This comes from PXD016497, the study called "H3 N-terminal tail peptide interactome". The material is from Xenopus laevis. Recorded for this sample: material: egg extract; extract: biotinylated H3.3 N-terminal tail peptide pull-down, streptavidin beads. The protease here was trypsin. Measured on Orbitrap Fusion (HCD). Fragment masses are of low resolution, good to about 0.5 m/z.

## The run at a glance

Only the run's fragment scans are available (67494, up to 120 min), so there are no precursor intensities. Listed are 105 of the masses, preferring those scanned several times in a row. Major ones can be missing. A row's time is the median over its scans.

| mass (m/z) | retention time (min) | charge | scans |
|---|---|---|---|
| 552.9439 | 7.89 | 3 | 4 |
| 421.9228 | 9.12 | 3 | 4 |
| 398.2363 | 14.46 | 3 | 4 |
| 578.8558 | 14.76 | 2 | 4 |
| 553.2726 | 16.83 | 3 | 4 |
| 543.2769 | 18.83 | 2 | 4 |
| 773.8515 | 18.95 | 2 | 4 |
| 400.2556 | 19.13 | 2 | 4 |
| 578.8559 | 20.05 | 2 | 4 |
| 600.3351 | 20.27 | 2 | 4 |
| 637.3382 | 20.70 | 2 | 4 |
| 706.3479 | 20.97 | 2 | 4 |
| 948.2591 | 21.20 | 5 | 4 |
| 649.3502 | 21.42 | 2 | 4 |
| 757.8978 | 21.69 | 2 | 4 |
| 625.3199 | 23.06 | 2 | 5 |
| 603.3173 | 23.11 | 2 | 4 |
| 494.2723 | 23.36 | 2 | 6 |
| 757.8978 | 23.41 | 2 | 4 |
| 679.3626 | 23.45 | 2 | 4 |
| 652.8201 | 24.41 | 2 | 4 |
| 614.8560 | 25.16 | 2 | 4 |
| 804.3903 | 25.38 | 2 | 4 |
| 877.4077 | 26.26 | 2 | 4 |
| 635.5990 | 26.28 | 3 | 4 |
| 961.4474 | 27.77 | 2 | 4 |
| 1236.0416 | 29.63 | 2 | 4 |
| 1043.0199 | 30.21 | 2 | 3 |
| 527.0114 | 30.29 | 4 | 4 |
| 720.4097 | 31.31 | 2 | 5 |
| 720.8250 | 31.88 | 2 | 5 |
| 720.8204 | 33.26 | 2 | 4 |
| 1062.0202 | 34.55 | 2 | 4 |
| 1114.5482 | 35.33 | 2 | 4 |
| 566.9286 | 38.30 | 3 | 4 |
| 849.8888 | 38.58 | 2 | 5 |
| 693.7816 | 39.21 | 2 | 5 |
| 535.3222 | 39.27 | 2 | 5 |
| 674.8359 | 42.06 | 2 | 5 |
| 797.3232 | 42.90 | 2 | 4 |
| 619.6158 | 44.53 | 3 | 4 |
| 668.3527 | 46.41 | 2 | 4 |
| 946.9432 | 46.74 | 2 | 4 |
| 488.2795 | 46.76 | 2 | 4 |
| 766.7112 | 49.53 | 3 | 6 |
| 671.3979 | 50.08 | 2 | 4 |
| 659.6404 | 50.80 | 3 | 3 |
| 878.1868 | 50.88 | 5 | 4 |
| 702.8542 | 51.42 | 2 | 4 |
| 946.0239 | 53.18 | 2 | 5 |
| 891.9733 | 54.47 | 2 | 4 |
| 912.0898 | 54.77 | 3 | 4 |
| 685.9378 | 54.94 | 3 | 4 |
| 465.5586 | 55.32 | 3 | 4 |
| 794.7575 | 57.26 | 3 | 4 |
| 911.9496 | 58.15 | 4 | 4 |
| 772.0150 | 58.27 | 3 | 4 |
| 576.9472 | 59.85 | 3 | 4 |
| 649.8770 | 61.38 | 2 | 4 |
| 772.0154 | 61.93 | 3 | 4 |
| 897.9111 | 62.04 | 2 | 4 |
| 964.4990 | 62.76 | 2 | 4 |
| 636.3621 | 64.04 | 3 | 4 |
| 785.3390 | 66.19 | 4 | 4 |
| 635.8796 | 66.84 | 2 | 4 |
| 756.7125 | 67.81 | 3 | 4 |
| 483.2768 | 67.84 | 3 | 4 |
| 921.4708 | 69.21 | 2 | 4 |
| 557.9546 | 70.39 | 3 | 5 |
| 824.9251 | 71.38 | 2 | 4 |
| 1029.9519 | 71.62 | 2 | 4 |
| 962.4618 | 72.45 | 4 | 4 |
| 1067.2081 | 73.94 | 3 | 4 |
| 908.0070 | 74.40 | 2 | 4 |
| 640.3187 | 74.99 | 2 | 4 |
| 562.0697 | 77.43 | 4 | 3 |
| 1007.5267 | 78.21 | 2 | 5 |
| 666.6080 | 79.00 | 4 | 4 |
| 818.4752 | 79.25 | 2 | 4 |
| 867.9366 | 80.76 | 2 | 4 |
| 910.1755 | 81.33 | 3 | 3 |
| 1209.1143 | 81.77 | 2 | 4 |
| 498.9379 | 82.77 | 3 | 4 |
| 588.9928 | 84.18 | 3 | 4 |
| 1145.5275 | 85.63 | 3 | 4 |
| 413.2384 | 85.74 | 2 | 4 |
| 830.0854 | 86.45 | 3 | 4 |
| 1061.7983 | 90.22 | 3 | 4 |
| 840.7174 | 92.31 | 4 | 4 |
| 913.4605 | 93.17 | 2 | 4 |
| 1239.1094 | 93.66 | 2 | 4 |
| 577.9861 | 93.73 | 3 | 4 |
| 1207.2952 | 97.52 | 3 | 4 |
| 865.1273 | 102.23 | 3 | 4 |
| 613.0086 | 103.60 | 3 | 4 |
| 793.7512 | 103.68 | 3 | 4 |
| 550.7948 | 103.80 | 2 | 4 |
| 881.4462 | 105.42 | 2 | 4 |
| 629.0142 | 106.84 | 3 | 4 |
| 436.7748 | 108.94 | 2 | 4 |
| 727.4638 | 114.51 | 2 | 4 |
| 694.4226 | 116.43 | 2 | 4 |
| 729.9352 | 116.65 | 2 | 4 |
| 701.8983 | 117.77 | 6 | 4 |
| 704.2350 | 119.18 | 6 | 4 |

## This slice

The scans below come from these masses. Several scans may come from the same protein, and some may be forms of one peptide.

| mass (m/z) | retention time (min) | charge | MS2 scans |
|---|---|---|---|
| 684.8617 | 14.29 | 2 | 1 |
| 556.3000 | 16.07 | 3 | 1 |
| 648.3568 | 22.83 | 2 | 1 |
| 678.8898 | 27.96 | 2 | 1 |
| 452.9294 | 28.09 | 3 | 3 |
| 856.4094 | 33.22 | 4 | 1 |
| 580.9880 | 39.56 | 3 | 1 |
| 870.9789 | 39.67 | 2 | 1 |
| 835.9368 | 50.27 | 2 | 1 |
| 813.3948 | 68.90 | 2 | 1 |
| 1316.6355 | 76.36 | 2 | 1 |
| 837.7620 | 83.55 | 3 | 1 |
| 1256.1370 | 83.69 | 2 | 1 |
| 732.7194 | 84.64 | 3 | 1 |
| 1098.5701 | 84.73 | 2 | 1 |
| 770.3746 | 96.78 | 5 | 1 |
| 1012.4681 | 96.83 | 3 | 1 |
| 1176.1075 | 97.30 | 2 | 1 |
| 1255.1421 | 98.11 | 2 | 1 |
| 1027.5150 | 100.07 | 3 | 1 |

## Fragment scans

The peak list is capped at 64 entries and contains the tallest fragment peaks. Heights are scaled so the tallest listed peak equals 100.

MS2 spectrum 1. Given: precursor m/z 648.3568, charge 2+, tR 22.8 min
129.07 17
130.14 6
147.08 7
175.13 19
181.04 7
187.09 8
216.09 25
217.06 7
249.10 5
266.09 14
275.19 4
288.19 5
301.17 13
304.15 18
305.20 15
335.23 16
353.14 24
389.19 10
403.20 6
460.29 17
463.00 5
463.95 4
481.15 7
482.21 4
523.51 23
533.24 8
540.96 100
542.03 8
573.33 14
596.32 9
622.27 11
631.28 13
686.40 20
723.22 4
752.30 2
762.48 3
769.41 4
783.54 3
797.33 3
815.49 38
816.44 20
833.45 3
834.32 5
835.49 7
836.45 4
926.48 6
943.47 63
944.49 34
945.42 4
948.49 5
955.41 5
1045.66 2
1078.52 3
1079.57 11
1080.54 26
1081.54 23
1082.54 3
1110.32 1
Best hit: SQHQELLATIR
Match probability: 0.99
From: ATP synthase F(1) complex subunit alpha, mitochondrial (atp5f1a, P08428)
Matched peaks:
y1+	175.13
b2+	216.09
y2+	288.19
b3+	353.14
y3+	389.19
y4+	460.29
b4+	481.15
y9++	540.96
y5+	573.33
y6+	686.40
b6+	723.22
y7+	815.49
y7+ iso1	816.44
y8-NH3+	926.48
y8+	943.47
y8+ iso1	944.49
y9+	1080.54

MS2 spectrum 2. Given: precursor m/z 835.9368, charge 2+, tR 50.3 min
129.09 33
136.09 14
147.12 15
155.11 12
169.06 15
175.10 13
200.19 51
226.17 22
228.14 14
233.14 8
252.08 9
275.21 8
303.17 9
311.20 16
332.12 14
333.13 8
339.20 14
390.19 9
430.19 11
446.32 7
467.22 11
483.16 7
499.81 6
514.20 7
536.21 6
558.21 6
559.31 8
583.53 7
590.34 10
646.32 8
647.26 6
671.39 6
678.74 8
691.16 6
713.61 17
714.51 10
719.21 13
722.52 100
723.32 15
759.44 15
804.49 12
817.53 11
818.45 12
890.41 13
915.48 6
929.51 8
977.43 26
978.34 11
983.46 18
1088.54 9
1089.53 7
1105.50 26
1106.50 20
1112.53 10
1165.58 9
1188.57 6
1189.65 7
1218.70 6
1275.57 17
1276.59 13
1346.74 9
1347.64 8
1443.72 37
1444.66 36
Best hit: NIPAGLQSMNQTLQR
Match probability: 0.99
From: Rab-like protein 6 (XELAEV_18038201mg, A0A974H6N0)
Matched peaks:
y1+	175.10
a2+	200.19
b2+	228.14
y2+	303.17
y13++	722.52
y6+	759.44
y7+	890.41
y8+	977.43
y8+ iso1	978.34
y9-NH3+	1088.54
y9-NH3+ iso1	1089.53
y9+	1105.50
y9+ iso1	1106.50
y10+	1218.70
y11+	1275.57
y11+ iso1	1276.59
y12+	1346.74
y12+ iso1	1347.64
y13+	1443.72
y13+ iso1	1444.66

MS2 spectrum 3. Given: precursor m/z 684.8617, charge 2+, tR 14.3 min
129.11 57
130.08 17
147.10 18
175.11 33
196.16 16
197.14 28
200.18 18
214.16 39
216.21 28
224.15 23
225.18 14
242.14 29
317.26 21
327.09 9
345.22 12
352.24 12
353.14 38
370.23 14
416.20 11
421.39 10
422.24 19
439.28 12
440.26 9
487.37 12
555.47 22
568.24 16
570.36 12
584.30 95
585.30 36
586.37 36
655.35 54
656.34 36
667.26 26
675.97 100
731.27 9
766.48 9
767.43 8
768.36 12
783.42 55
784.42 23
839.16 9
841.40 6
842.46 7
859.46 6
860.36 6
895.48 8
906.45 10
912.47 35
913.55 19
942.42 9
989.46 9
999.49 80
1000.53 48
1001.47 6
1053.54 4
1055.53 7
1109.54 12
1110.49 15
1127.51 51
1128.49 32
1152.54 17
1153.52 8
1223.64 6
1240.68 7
Best hit: QLQSEQAPAVAAR
Match probability: 0.90
From: V-type proton ATPase subunit H (atp6v1h.L, Q5BIX5)
Matched peaks:
y1+	175.11
a2+	214.16
b2-H2O+	224.15
b2+	242.14
y3+	317.26
b3-H2O+	352.24
b3-NH3+	353.14
b3+	370.23
y4+	416.20
b4-H2O+	439.28
y5+	487.37
y11-H2O++	555.47
b5-H2O+	568.24
y6+	584.30
y6+ iso1	585.30
b5+	586.37
y7+	655.35
precursor-H2O++	675.97
y8-NH3+	766.48
b7-NH3+	768.36
y8+	783.42
y8+ iso1	784.42
y9-NH3+	895.48
y9+	912.47
y9+ iso1	913.55
y10+	999.49
y10+ iso1	1000.53
y11-H2O+	1109.54
y11-NH3+	1110.49
y11+	1127.51
y11+ iso1	1128.49
y12-NH3+	1223.64
y12+	1240.68

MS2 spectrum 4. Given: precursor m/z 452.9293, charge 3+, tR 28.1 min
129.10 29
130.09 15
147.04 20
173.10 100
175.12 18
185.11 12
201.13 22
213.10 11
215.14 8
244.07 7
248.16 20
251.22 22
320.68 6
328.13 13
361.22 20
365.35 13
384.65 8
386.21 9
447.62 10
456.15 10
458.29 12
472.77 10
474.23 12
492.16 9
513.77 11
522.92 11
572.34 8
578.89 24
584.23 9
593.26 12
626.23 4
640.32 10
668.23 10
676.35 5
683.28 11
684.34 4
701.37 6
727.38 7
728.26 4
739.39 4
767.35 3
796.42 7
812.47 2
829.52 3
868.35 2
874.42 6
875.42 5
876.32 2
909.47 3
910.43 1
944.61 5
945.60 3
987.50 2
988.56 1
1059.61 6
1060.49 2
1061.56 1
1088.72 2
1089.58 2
Best hit: SLPDDKQVILTK
Match probability: 0.99
From: V-type proton ATPase subunit H (atp6v1h.L, Q5BIX5)
Matched peaks:
y1-H2O+	129.10
y1+	147.04
a2+	173.10
b2+	201.13
y2+	248.16
y3+	361.22
y10+++	386.21
y8++	472.77
y4+	474.23
y10++	578.89
y6+	701.37
b7-NH3+	767.35
y7+	829.52
y8+	944.61
y8+ iso1	945.60
y9+	1059.61
y9+ iso1	1060.49

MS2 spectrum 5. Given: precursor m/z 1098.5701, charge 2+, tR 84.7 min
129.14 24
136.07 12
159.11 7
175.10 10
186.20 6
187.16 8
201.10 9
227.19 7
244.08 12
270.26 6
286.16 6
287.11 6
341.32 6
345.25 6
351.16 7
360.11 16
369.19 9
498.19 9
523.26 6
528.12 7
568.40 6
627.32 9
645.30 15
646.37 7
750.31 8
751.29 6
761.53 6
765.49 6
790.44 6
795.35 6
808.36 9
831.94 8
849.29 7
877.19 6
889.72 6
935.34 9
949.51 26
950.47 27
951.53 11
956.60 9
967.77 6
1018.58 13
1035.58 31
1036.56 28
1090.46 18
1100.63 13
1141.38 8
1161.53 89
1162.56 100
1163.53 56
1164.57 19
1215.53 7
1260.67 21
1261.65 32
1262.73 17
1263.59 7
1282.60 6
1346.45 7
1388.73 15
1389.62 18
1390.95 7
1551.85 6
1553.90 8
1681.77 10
Best hit: SVVTEEYKVPDGMVGFIIGR
Match probability: 0.99
From: Far upstream element-binding protein 1 (fubp1.L, Q6IRB9)
Matched peaks:
immonium Y	136.07
a2+	159.11
y1+	175.10
b2+	187.16
b3+	286.16
y3+	345.25
b4-H2O+	369.19
b5-H2O+	498.19
b6-H2O+	627.32
b6+	645.30
b6+ iso1	646.37
y7+	761.53
b7-H2O+	790.44
b7+	808.36
y15-H2O++	831.94
y9+	949.51
b9-NH3+	1018.58
b9+	1035.58
precursor-NH3++	1090.46
y11+	1161.53
y12+	1260.67
y13+	1388.73
y14+	1551.85

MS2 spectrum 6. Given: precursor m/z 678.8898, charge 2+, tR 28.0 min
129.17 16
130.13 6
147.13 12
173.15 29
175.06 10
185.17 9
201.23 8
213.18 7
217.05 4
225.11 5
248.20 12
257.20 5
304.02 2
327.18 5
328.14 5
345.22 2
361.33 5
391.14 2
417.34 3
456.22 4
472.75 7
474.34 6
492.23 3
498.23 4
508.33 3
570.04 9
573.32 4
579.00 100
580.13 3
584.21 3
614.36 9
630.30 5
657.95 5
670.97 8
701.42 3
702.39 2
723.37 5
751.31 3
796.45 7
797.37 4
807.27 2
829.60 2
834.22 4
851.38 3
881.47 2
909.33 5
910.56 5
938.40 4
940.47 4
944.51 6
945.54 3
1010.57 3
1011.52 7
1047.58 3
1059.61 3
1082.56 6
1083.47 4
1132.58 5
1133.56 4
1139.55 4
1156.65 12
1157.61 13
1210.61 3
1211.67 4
Same neutral mass as scan 4, at another charge and at about the same time. Shared peaks include scan 4's y2+, y3+, y4+, y6+, y7+, y8+, y9+ and y10++.
Best hit: SLPDDKQVILTK
Match probability: 0.99
From: V-type proton ATPase subunit H (atp6v1h.L, Q5BIX5)
Matched peaks:
y1-H2O+	129.17
y1+	147.13
a2+	173.15
b2+	201.23
y2+	248.20
y3+	361.33
y4+	474.34
y10-H2O++	570.04
y5+	573.32
y10++	579.00
y6+	701.42
y7+	829.60
y8+	944.51
y8+ iso1	945.54
y9+	1059.61
y10-NH3+	1139.55
y10+	1156.65
b11+	1210.61

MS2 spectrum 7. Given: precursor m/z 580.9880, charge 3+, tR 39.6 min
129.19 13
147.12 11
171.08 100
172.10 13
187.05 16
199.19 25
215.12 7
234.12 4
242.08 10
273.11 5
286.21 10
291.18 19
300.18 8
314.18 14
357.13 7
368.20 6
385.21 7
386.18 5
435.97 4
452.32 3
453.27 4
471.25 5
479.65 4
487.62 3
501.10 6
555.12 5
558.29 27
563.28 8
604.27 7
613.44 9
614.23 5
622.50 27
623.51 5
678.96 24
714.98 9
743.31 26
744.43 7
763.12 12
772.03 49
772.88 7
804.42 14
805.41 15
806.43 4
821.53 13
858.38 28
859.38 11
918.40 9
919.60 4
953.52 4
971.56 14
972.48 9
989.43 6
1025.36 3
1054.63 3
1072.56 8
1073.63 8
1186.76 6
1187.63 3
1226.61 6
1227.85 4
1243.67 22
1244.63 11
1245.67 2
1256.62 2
Best hit: VVDALGNTIDGKGPIGSK
Match probability: 0.99
From: ATP synthase F(1) complex subunit alpha, mitochondrial (atp5f1a, P08428)
Matched peaks:
y1-H2O+	129.19
y1+	147.12
a2+	171.08
b2+	199.19
y2+	234.12
y3-H2O+	273.11
a3+	286.21
y3+	291.18
b3+	314.18
b4+	385.21
y6+	558.29
y13-H2O++	613.44
y13++	622.50
y14++	678.96
y8+	743.31
y8+ iso1	744.43
y16-H2O++	763.12
y16++	772.03
y17++	821.53
y9+	858.38
y9+ iso1	859.38
y10-H2O+	953.52
y10+	971.56
y10+ iso1	972.48
y11-H2O+	1054.63
y11+	1072.56
y12+	1186.76
y12+ iso1	1187.63
y13-NH3+	1226.61
y13+	1243.67
y13+ iso1	1244.63

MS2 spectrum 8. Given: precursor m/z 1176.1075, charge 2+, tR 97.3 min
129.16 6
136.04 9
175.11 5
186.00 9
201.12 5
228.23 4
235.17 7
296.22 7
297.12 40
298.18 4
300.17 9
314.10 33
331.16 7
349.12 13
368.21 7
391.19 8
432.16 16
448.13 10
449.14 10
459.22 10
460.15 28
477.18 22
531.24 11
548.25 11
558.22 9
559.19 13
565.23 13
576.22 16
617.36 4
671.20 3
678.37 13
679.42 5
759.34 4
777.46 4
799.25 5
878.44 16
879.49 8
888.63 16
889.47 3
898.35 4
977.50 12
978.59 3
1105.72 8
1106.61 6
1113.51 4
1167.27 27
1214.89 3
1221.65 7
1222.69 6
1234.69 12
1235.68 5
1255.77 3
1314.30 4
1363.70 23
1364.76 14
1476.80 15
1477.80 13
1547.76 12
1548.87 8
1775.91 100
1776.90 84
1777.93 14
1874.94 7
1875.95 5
Best hit: QGQYVPMAIEEQVTVIYAGVR
Match probability: 0.99
From: ATP synthase F(1) complex subunit alpha, mitochondrial (atp5f1a, P08428)
Matched peaks:
immonium Y	136.04
y1+	175.11
b2+	186.00
b3-H2O+	296.22
b3-NH3+	297.12
b3+	314.10
y3+	331.16
b4-H2O+	459.22
b4-NH3+	460.15
b4+	477.18
a5+ or y5-NH3+	548.25
b5-H2O+	558.22
b5-NH3+	559.19
y5+	565.23
b5+	576.22
y6+	678.37
y6+ iso1	679.42
y7-H2O+	759.34
y7+	777.46
y8+	878.44
y8+ iso1	879.49
y16++	888.63
y9+	977.50
y9+ iso1	978.59
y10+	1105.72
y10+ iso1	1106.61
precursor-H2O++	1167.27
y11+	1234.69
y11+ iso1	1235.68
y12+	1363.70
y12+ iso1	1364.76
y13+	1476.80
y13+ iso1	1477.80
y14+	1547.76
y14+ iso1	1548.87
y16+	1775.91
y16+ iso1	1776.90
y17+	1874.94
y17+ iso1	1875.95

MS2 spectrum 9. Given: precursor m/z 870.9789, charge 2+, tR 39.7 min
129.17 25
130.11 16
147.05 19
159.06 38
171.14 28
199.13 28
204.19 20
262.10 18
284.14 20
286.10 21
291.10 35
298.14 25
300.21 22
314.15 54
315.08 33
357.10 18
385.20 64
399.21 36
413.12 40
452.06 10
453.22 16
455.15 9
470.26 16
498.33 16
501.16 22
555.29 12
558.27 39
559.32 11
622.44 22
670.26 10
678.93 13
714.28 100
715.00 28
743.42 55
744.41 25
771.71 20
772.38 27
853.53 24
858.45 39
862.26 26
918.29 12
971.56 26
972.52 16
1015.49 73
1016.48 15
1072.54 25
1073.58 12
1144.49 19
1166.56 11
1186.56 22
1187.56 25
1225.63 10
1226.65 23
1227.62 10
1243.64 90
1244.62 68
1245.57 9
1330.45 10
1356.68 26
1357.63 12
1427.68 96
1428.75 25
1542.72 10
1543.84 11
Same neutral mass as scan 7, in a different charge state and at about the same time. Shared peaks include that scan's y9+, y10+, y11+, y12+, y13+, y13++, y14++ and y16++.
Best hit: VVDALGNTIDGKGPIGSK
Match probability: 0.99
From: ATP synthase F(1) complex subunit alpha, mitochondrial (atp5f1a, P08428)
Matched peaks:
y1-H2O+	129.17
y1+	147.05
a2+	171.14
b2+	199.13
a3+	286.10
y3+	291.10
b3+	314.15
a4+	357.10
b4+	385.20
a5+	470.26
b5+	498.33
y5+	501.16
b6+	555.29
y6+	558.27
y6+ iso1	559.32
y13++	622.44
y14++	678.93
y15++	714.28
y8+	743.42
y8+ iso1	744.41
y16++	772.38
y9+	858.45
precursor-H2O++	862.26
y10+	971.56
y10+ iso1	972.52
y11+	1072.54
y11+ iso1	1073.58
b12-NH3+	1166.56
y12+	1186.56
y13-H2O+	1225.63
y13-NH3+	1226.65
y13-NH3+ iso1	1227.62
y13+	1243.64
y13+ iso1	1244.62
y14+	1356.68
y14+ iso1	1357.63
y15+	1427.68
y15+ iso1	1428.75
y16+	1542.72
y16+ iso1	1543.84

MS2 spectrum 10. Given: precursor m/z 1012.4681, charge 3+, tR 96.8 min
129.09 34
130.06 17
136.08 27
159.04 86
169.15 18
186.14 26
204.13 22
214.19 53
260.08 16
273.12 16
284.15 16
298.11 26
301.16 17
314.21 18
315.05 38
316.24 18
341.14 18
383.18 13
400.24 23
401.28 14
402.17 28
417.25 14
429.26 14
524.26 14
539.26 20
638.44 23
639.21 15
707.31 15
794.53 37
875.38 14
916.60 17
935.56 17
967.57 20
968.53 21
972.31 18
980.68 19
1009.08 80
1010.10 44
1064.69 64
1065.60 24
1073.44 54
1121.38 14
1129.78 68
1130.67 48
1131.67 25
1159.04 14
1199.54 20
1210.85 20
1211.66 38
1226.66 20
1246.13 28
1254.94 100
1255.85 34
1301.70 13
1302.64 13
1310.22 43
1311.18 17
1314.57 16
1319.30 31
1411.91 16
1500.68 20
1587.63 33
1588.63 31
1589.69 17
Best hit: VNWQSYLQGQMISGEDCEFIQRFEK
Match probability: 0.99
From: V-type proton ATPase subunit H (atp6v1h.L, Q5BIX5)
Matched peaks:
y1-H2O+	129.09
immonium Y	136.08
immonium W	159.04
a2+	186.14
b2+	214.19
b3-NH3+	383.18
b3+	400.24
y5+	707.31
y13++	794.53
y15++	916.60
y7+	967.57
y16++	980.68
y17++	1009.08
y18++	1073.44
y19++	1129.78
y9+	1199.54
y21++	1254.94
y10+	1314.57
y23++	1411.91
y12+	1500.68
y13+	1587.63
y13+ iso1	1588.63

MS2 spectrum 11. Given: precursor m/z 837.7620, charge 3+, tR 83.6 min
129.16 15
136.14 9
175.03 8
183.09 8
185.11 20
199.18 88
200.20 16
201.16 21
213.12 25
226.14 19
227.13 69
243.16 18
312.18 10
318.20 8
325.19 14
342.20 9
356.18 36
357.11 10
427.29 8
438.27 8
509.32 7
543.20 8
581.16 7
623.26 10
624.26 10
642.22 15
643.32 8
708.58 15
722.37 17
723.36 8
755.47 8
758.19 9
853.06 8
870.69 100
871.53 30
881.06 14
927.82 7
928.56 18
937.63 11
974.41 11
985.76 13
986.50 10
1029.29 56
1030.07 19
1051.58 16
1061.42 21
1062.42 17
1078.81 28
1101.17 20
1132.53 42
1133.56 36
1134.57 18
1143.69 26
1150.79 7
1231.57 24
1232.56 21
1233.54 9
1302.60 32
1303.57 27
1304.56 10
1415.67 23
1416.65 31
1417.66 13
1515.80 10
Best hit: LLEVSDDPQVLAVASHDVGEYVR
Match probability: 0.99
From: a variant or close relative of V-type proton ATPase subunit H (atp6v1h.L, Q5BIX5)
Matched peaks:
immonium Y	136.14
y1+	175.03
a2+	199.18
b2+	227.13
y5++	312.18
b3+	356.18
b3+ iso1	357.11
a4+	427.29
b4-NH3+	438.27
y5+	623.26
y13++	708.58
y6+	722.37
y6+ iso1	723.36
y14++	758.19
y16++	870.69
y17++	927.82
y8+	974.41
y18++	985.76
y19++	1029.29
y9+	1061.42
y9+ iso1	1062.42
y20++	1078.81
y10+	1132.53
y10+ iso1	1133.56
y11+	1231.57
y11+ iso1	1232.56
y12+	1302.60
y12+ iso1	1303.57
y13+	1415.67

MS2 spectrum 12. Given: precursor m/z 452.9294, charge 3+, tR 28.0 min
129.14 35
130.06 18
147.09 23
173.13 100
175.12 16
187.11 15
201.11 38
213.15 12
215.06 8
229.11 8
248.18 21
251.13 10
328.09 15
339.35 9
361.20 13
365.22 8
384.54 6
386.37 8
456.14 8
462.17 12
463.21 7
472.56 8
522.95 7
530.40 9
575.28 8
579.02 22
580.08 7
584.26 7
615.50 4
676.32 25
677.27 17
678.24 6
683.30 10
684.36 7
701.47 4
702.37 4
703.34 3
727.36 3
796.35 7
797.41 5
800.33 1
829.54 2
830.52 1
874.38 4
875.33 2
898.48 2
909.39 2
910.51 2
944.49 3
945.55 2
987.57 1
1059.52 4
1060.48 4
Same precursor as scan 4 and at about the same time. Recurring here: scan 4's y2+, y3+, y6+, y7+, y8+, y9+, y10++ and y10+++.
Best hit: SLPDDKQVILTK
Match probability: 0.99
From: V-type proton ATPase subunit H (atp6v1h.L, Q5BIX5)
Matched peaks:
y1-H2O+	129.14
y1+	147.09
a2+	173.13
b2+	201.11
y2+	248.18
y3+	361.20
y10+++	386.37
y9++	530.40
y10++	579.02
y6+	701.47
y7+	829.54
y8+	944.49
y8+ iso1	945.55
y9+	1059.52

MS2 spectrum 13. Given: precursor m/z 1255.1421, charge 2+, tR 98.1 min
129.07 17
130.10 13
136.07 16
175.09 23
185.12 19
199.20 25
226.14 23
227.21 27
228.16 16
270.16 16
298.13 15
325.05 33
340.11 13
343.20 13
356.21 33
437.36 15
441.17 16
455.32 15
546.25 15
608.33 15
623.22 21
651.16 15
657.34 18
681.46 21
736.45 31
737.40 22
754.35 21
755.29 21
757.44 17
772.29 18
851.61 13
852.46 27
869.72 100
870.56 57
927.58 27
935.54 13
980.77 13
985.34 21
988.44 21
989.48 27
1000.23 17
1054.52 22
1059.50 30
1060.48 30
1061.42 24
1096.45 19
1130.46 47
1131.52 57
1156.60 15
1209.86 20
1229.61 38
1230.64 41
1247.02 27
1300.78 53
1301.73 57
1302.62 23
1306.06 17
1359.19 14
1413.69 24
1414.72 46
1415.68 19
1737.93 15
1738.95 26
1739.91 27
Best hit: LLEVSDDPQVLAVAAHDIGEYVR
Match probability: 0.90
From: V-type proton ATPase subunit H (atp6v1h.L, Q5BIX5)
Matched peaks:
immonium Y	136.07
y1+	175.09
a2+	199.20
b2+	227.21
b3+	356.21
y3+ or b4-H2O+	437.36
b4+	455.32
y5+	623.22
y12++	651.16
b6+	657.34
y6+	736.45
b7-H2O+	754.35
b7+	772.29
y7+ or b8-H2O+	851.61
y16++ or b8+	869.72
y8+	988.44
y9+	1059.50
b10+	1096.45
y10+	1130.46
b11+	1209.86
y11+	1229.61
y12+	1300.78
y13+	1413.69
y16+	1737.93

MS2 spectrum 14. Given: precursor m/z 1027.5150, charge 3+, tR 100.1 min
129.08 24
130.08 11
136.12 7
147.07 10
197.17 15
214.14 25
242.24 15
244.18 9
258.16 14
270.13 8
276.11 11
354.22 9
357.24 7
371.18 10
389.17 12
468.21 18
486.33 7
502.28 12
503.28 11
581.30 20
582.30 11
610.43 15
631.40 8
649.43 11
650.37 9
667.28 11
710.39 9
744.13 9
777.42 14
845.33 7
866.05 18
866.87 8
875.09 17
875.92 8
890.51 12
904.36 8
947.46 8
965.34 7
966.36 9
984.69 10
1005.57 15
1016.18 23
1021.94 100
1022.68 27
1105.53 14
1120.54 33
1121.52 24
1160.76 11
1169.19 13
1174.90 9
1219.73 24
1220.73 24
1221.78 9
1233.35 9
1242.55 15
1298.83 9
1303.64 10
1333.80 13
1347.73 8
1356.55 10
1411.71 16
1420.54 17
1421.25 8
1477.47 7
Best hit: QLENLEQQKYDDEDIVDDIKFLLEK
Match probability: 0.99
From: V-type proton ATPase subunit H (atp6v1h.L, Q5BIX5)
Matched peaks:
y1-H2O+	129.08
immonium Y	136.12
y1+	147.07
a2+	214.14
b2+	242.24
y2-H2O+	258.16
y2+	276.11
b3-NH3+	354.22
b3+	371.18
y3+	389.17
b4-NH3+	468.21
y4+	502.28
b5-NH3+	581.30
y10++	610.43
y5-H2O+	631.40
y5+	649.43
b6-NH3+	710.39
y6+	777.42
b14-H2O++ or y21+++	866.05
b14++	875.09
y7+	890.51
y23+++	947.46
b8-H2O+	965.34
b8-NH3+	966.36
y8+	1005.57
y9+	1120.54
y9+ iso1	1121.52
y10+	1219.73
y20++	1242.55
y21++	1298.83
y23++	1420.54

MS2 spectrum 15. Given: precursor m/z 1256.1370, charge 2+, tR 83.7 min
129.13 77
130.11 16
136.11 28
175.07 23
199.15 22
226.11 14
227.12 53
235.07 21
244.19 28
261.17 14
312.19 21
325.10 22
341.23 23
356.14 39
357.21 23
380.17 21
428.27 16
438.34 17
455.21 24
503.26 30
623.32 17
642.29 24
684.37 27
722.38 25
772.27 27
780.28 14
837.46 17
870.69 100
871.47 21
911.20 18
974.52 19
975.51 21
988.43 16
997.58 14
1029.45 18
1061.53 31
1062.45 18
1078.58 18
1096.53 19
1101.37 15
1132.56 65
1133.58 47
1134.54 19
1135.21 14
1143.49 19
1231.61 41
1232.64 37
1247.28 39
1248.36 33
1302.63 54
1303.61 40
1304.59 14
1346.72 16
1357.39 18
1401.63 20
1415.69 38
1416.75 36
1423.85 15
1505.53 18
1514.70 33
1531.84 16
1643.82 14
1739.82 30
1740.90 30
The same neutral mass as scan 11, in a different charge state and at about the same time. The peaks in common include scan 11's y6+, y8+, y9+, y10+, y11+, y12+, y13+ and y16++.
Best hit: LLEVSDDPQVLAVASHDVGEYVR
Match probability: 0.99
From: a variant or close relative of V-type proton ATPase subunit H (atp6v1h.L, Q5BIX5)
Matched peaks:
immonium Y	136.11
y1+	175.07
a2+	199.15
b2+	227.12
b3+	356.14
b4+	455.21
y5+	623.32
y6+	722.38
b7+	772.27
y7+	837.46
y16++	870.69
y8+	974.52
b9+	997.58
y9+	1061.53
y9+ iso1	1062.45
b10-H2O+ or y20++	1078.58
b10+	1096.53
y10+	1132.56
y10+ iso1	1133.58
y21++	1143.49
y11+	1231.61
y11+ iso1	1232.64
precursor-H2O++	1247.28
y12+	1302.63
y12+ iso1	1303.61
y13+	1415.69
y13+ iso1	1416.75
y14+	1514.70
y16+	1739.82
y16+ iso1	1740.90

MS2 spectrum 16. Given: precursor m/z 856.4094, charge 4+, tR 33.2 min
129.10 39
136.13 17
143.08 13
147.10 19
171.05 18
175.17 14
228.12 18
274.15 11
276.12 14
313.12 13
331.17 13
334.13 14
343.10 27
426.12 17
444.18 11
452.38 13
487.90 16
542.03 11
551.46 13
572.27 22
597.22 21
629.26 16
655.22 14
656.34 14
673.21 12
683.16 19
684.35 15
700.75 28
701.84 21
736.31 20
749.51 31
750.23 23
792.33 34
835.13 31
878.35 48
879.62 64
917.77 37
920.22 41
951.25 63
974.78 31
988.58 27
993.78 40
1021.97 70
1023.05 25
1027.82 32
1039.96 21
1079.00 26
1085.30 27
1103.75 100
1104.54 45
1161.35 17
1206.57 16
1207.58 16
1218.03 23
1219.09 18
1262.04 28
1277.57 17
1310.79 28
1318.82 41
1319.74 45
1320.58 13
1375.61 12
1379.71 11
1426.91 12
Best hit: IGGDTGATIN[Deamidated]SNDYGFGGQKRPLDDGDQPEAKK
Match probability: 0.45
Other possibilities: IGGDTGATINSN[Deamidated]DYGFGGQKRPLDDGDQPEAKK (confidence 0.30); IGGDTGATINSNDYGFGGQKRPLDDGDQPEAKK isolated at M+1 (confidence 0.10); IGGDTGATINSNDYGFGGQKRPLDDGDQ[Deamidated]PEAKK (confidence 0.05)
From: Far upstream element-binding protein 1 (fubp1.L, Q6IRB9)
Matched peaks (best match):
y1-H2O+	129.10
immonium Y	136.13
a2+	143.08
y1+	147.10
b2+	171.05
b3+	228.12
b4+	343.10
b5+	444.18
b7+ or y5+	572.27
b8+	673.21
y20+++	736.31
y25+++	917.77
y17++	920.22
y26+++ or b28+++	951.25
b11+	988.58
y18++	993.78
y19++	1021.97
y29+++	1027.82
y20++	1103.75
y21++ or b23++	1161.35
y22++	1218.03
y23++	1262.04
y25++	1375.61

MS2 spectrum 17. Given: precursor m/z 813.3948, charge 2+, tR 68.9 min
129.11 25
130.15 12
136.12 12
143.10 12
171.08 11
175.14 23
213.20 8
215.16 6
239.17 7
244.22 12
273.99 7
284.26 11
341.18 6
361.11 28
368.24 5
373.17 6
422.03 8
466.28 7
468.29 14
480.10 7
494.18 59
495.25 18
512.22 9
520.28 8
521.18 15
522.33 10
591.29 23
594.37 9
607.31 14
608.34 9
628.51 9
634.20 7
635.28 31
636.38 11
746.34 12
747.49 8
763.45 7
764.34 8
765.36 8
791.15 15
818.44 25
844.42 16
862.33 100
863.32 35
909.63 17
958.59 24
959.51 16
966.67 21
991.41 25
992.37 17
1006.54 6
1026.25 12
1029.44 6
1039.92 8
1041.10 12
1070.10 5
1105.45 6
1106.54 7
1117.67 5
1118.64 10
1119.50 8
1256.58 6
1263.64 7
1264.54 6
Best hit: KDEFDELEAFLGGR
Match probability: 0.99
From: Rab-like protein 6 (XELAEV_18038201mg, A0A974H6N0)
Matched peaks:
y1+	175.14
y2-NH3+	215.16
b2+	244.22
b3+	373.17
b4+	520.28
a5+	607.31
b5+	635.28
b5+ iso1	636.38
b6-H2O+	746.34
b6+	764.34
y8-H2O+	844.42
y8+	862.33
y8+ iso1	863.32
y9+	991.41
y9+ iso1	992.37
b8+	1006.54
y10+	1106.54

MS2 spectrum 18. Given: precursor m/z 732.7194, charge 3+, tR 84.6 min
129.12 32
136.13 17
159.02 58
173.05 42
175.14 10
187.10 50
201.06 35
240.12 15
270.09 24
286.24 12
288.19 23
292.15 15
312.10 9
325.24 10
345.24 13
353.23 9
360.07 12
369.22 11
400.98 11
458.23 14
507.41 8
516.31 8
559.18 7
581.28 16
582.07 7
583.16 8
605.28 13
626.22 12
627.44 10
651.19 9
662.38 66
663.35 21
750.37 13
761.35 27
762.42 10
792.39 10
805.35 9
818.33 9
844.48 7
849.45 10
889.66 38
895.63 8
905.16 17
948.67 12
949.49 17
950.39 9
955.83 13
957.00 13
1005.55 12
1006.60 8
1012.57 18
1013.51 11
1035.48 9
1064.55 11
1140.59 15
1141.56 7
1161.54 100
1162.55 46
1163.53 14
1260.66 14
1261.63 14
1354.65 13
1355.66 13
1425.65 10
Same neutral mass as scan 5, at another charge and at about the same time. The peaks in common include that scan's b3+, b9+, y1+, y3+, y7+, y9+, y11+ and y12+.
Best hit: SVVTEEYKVPDGMVGFIIGR
Match probability: 0.99
From: Far upstream element-binding protein 1 (fubp1.L, Q6IRB9)
Matched peaks:
immonium Y	136.13
a2+	159.02
y3++	173.05
y1+	175.14
b2+	187.10
b3+	286.24
y3+	345.24
b4-H2O+	369.22
y4+	458.23
b5+	516.31
y11++	581.28
y5+	605.28
y6+	662.38
y6+ iso1	663.35
y7+	761.35
y7+ iso1	762.42
y9+	949.49
y9+ iso1	950.39
y17++	955.83
y18++	1005.55
b9+	1035.48
y10+	1064.55
y11+	1161.54
y11+ iso1	1162.55
y12+	1260.66

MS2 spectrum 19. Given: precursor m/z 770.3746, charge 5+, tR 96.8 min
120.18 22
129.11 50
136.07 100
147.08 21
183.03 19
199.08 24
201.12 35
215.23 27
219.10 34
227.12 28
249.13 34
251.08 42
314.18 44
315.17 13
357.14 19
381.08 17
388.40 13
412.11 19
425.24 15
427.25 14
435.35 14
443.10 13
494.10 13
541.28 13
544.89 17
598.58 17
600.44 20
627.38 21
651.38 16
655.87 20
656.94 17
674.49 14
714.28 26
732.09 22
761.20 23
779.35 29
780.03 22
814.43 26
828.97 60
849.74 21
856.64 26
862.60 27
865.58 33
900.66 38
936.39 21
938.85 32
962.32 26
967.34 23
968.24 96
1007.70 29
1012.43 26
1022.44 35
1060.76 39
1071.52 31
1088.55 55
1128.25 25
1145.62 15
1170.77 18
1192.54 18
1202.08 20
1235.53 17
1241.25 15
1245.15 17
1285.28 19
Best hit: EALIEIDYSDLSEDLKDAVADDDIKQEMSALHQK
Match probability: 0.99
From: Structural maintenance of chromosomes protein 1A (smc1a, O93308)
Matched peaks:
y1-H2O+	129.11
immonium Y	136.07
y1+	147.08
b2-H2O+	183.03
b2+	201.12
b3+	314.18
y3+	412.11
b4+	427.25
y10++	600.44
b6-H2O+	651.38
y7+	814.43
y24+++	900.66
y25+++	938.85
y26+++	968.24
y18++	1007.70
b27+++	1012.43
y27+++	1022.44
b19++ or y28+++	1060.76
y9+	1071.52
y20++	1128.25
b22-H2O++	1202.08
y22-H2O++	1241.25

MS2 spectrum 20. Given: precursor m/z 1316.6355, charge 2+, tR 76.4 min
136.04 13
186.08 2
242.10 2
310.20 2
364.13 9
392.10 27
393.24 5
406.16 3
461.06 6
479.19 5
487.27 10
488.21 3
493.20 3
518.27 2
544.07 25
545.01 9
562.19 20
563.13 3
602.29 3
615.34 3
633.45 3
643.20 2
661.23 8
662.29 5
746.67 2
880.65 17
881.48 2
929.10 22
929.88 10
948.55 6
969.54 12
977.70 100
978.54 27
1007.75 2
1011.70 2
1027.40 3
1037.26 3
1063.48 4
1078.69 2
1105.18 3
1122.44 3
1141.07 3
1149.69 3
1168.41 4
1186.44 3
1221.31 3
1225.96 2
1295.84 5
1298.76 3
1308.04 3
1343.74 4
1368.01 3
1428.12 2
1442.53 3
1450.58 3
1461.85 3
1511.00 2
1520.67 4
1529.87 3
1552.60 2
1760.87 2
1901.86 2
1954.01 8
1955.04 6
Best hit: [Acetyl]-ADYSTVPPPNSGAGVNDAFKDALQR
Match probability: 0.90
From: Far upstream element-binding protein 1 (fubp1.L, Q6IRB9)
Matched peaks:
immonium Y	136.04
a3+	364.13
b3+	392.10
b3+ iso1	393.24
b4-H2O+	461.06
b4+	479.19
y4+	487.27
y4+ iso1	488.21
b5-H2O+	562.19
b5-H2O+ iso1	563.13
y5+	602.29
b6-H2O+	661.23
y17++	880.65
y18++	929.10
y8+	948.55
y19++	977.70
y9+	1063.48
y14+	1461.85
b16-NH3+	1552.60
y19+	1954.01
y19+ iso1	1955.04

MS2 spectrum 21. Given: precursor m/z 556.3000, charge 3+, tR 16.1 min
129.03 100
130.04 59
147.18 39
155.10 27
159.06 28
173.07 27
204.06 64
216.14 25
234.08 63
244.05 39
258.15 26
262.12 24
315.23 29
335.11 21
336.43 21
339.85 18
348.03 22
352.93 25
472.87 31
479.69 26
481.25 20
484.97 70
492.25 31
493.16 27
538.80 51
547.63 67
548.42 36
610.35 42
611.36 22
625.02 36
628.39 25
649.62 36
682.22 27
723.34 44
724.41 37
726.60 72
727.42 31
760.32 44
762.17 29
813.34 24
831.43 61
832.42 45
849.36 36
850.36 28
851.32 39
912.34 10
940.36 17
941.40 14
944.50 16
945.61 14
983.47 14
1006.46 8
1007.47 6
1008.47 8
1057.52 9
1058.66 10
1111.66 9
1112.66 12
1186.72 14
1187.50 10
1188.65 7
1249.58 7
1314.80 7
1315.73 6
Relative to scan 1, the neutral mass is about 371.18 Da heavier. Recurring here: that scan's b2+, b4+ and b6+. Shifted by that mass: that scan's y3+ to 760.32 (y7+ here), y4+ to 831.43 (y8+ here), y5+ to 944.50 (y9+ here), y6+ to 1057.52 (y10+ here), y7+ to 1186.72 (y11+ here).
Best hit: SQHQELLATIRADGK
Match probability: 0.99
From: ATP synthase F(1) complex subunit alpha, mitochondrial (atp5f1a, P08428)
Matched peaks:
y1-H2O+	129.03
y1+	147.18
y2+	204.06
b2+	216.14
b3-H2O+	335.11
y9++	472.87
b4+	481.25
y13+++	484.97
b5+	610.35
b5+ iso1	611.36
b6+	723.34
y13++	726.60
y7+	760.32
y8+	831.43
y9+	944.50
b9+	1008.47
y10+	1057.52
y11+	1186.72
y12+	1314.80
y12+ iso1	1315.73

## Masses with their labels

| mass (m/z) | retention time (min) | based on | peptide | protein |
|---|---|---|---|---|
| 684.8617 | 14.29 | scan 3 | QLQSEQAPAVAAR | atp6v1h.L |
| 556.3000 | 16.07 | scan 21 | SQHQELLATIRADGK | atp5f1a |
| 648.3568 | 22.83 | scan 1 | SQHQELLATIR | atp5f1a |
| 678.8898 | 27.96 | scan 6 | SLPDDKQVILTK | atp6v1h.L |
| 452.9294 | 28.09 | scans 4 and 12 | SLPDDKQVILTK | atp6v1h.L |
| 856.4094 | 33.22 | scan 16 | IGGDTGATIN[Deamidated]SNDYGFGGQKRPLDDGDQPEAKK (modification uncertain) | fubp1.L |
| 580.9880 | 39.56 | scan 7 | VVDALGNTIDGKGPIGSK | atp5f1a |
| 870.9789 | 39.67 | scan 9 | VVDALGNTIDGKGPIGSK | atp5f1a |
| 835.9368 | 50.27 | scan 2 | NIPAGLQSMNQTLQR | Rab-like protein 6 (A0A974H6N0) |
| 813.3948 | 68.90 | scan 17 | KDEFDELEAFLGGR | Rab-like protein 6 (A0A974H6N0) |
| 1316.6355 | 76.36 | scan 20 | [Acetyl]-ADYSTVPPPNSGAGVNDAFKDALQR | fubp1.L |
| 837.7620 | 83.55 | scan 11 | LLEVSDDPQVLAVASHDVGEYVR | a variant or close relative of atp6v1h.L |
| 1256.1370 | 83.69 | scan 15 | LLEVSDDPQVLAVASHDVGEYVR | a variant or close relative of atp6v1h.L |
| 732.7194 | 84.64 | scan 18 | SVVTEEYKVPDGMVGFIIGR | fubp1.L |
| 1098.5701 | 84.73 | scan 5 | SVVTEEYKVPDGMVGFIIGR | fubp1.L |
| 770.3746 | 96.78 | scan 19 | EALIEIDYSDLSEDLKDAVADDDIKQEMSALHQK | smc1a |
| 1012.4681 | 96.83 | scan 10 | VNWQSYLQGQMISGEDCEFIQRFEK | atp6v1h.L |
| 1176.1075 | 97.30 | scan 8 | QGQYVPMAIEEQVTVIYAGVR | atp5f1a |
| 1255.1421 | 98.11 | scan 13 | LLEVSDDPQVLAVAAHDIGEYVR | atp6v1h.L |
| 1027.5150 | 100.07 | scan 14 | QLENLEQQKYDDEDIVDDIKFLLEK | atp6v1h.L |

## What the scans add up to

- Scans 1, 7, 8, 9 and 21: 4 peptides of ATP synthase F(1) complex subunit alpha, mitochondrial (atp5f1a, P08428). These scans cover residues 151-168, 465-485 and 509-523 of its 545 residues.
- Scans 2 and 17: 2 peptides of Rab-like protein 6 (XELAEV_18038201mg, A0A974H6N0). These scans cover residues 20-34 and 689-702 of its 716 residues.
- Scans 3, 4, 6, 10, 11, 12, 13, 14 and 15: 6 peptides of V-type proton ATPase subunit H (atp6v1h.L, Q5BIX5) or of its close relatives.
- Scans 5, 16, 18 and 20: 3 peptides of Far upstream element-binding protein 1 (fubp1.L, Q6IRB9). These scans cover residues 2-26, 34-66 and 87-106 of its 653 residues.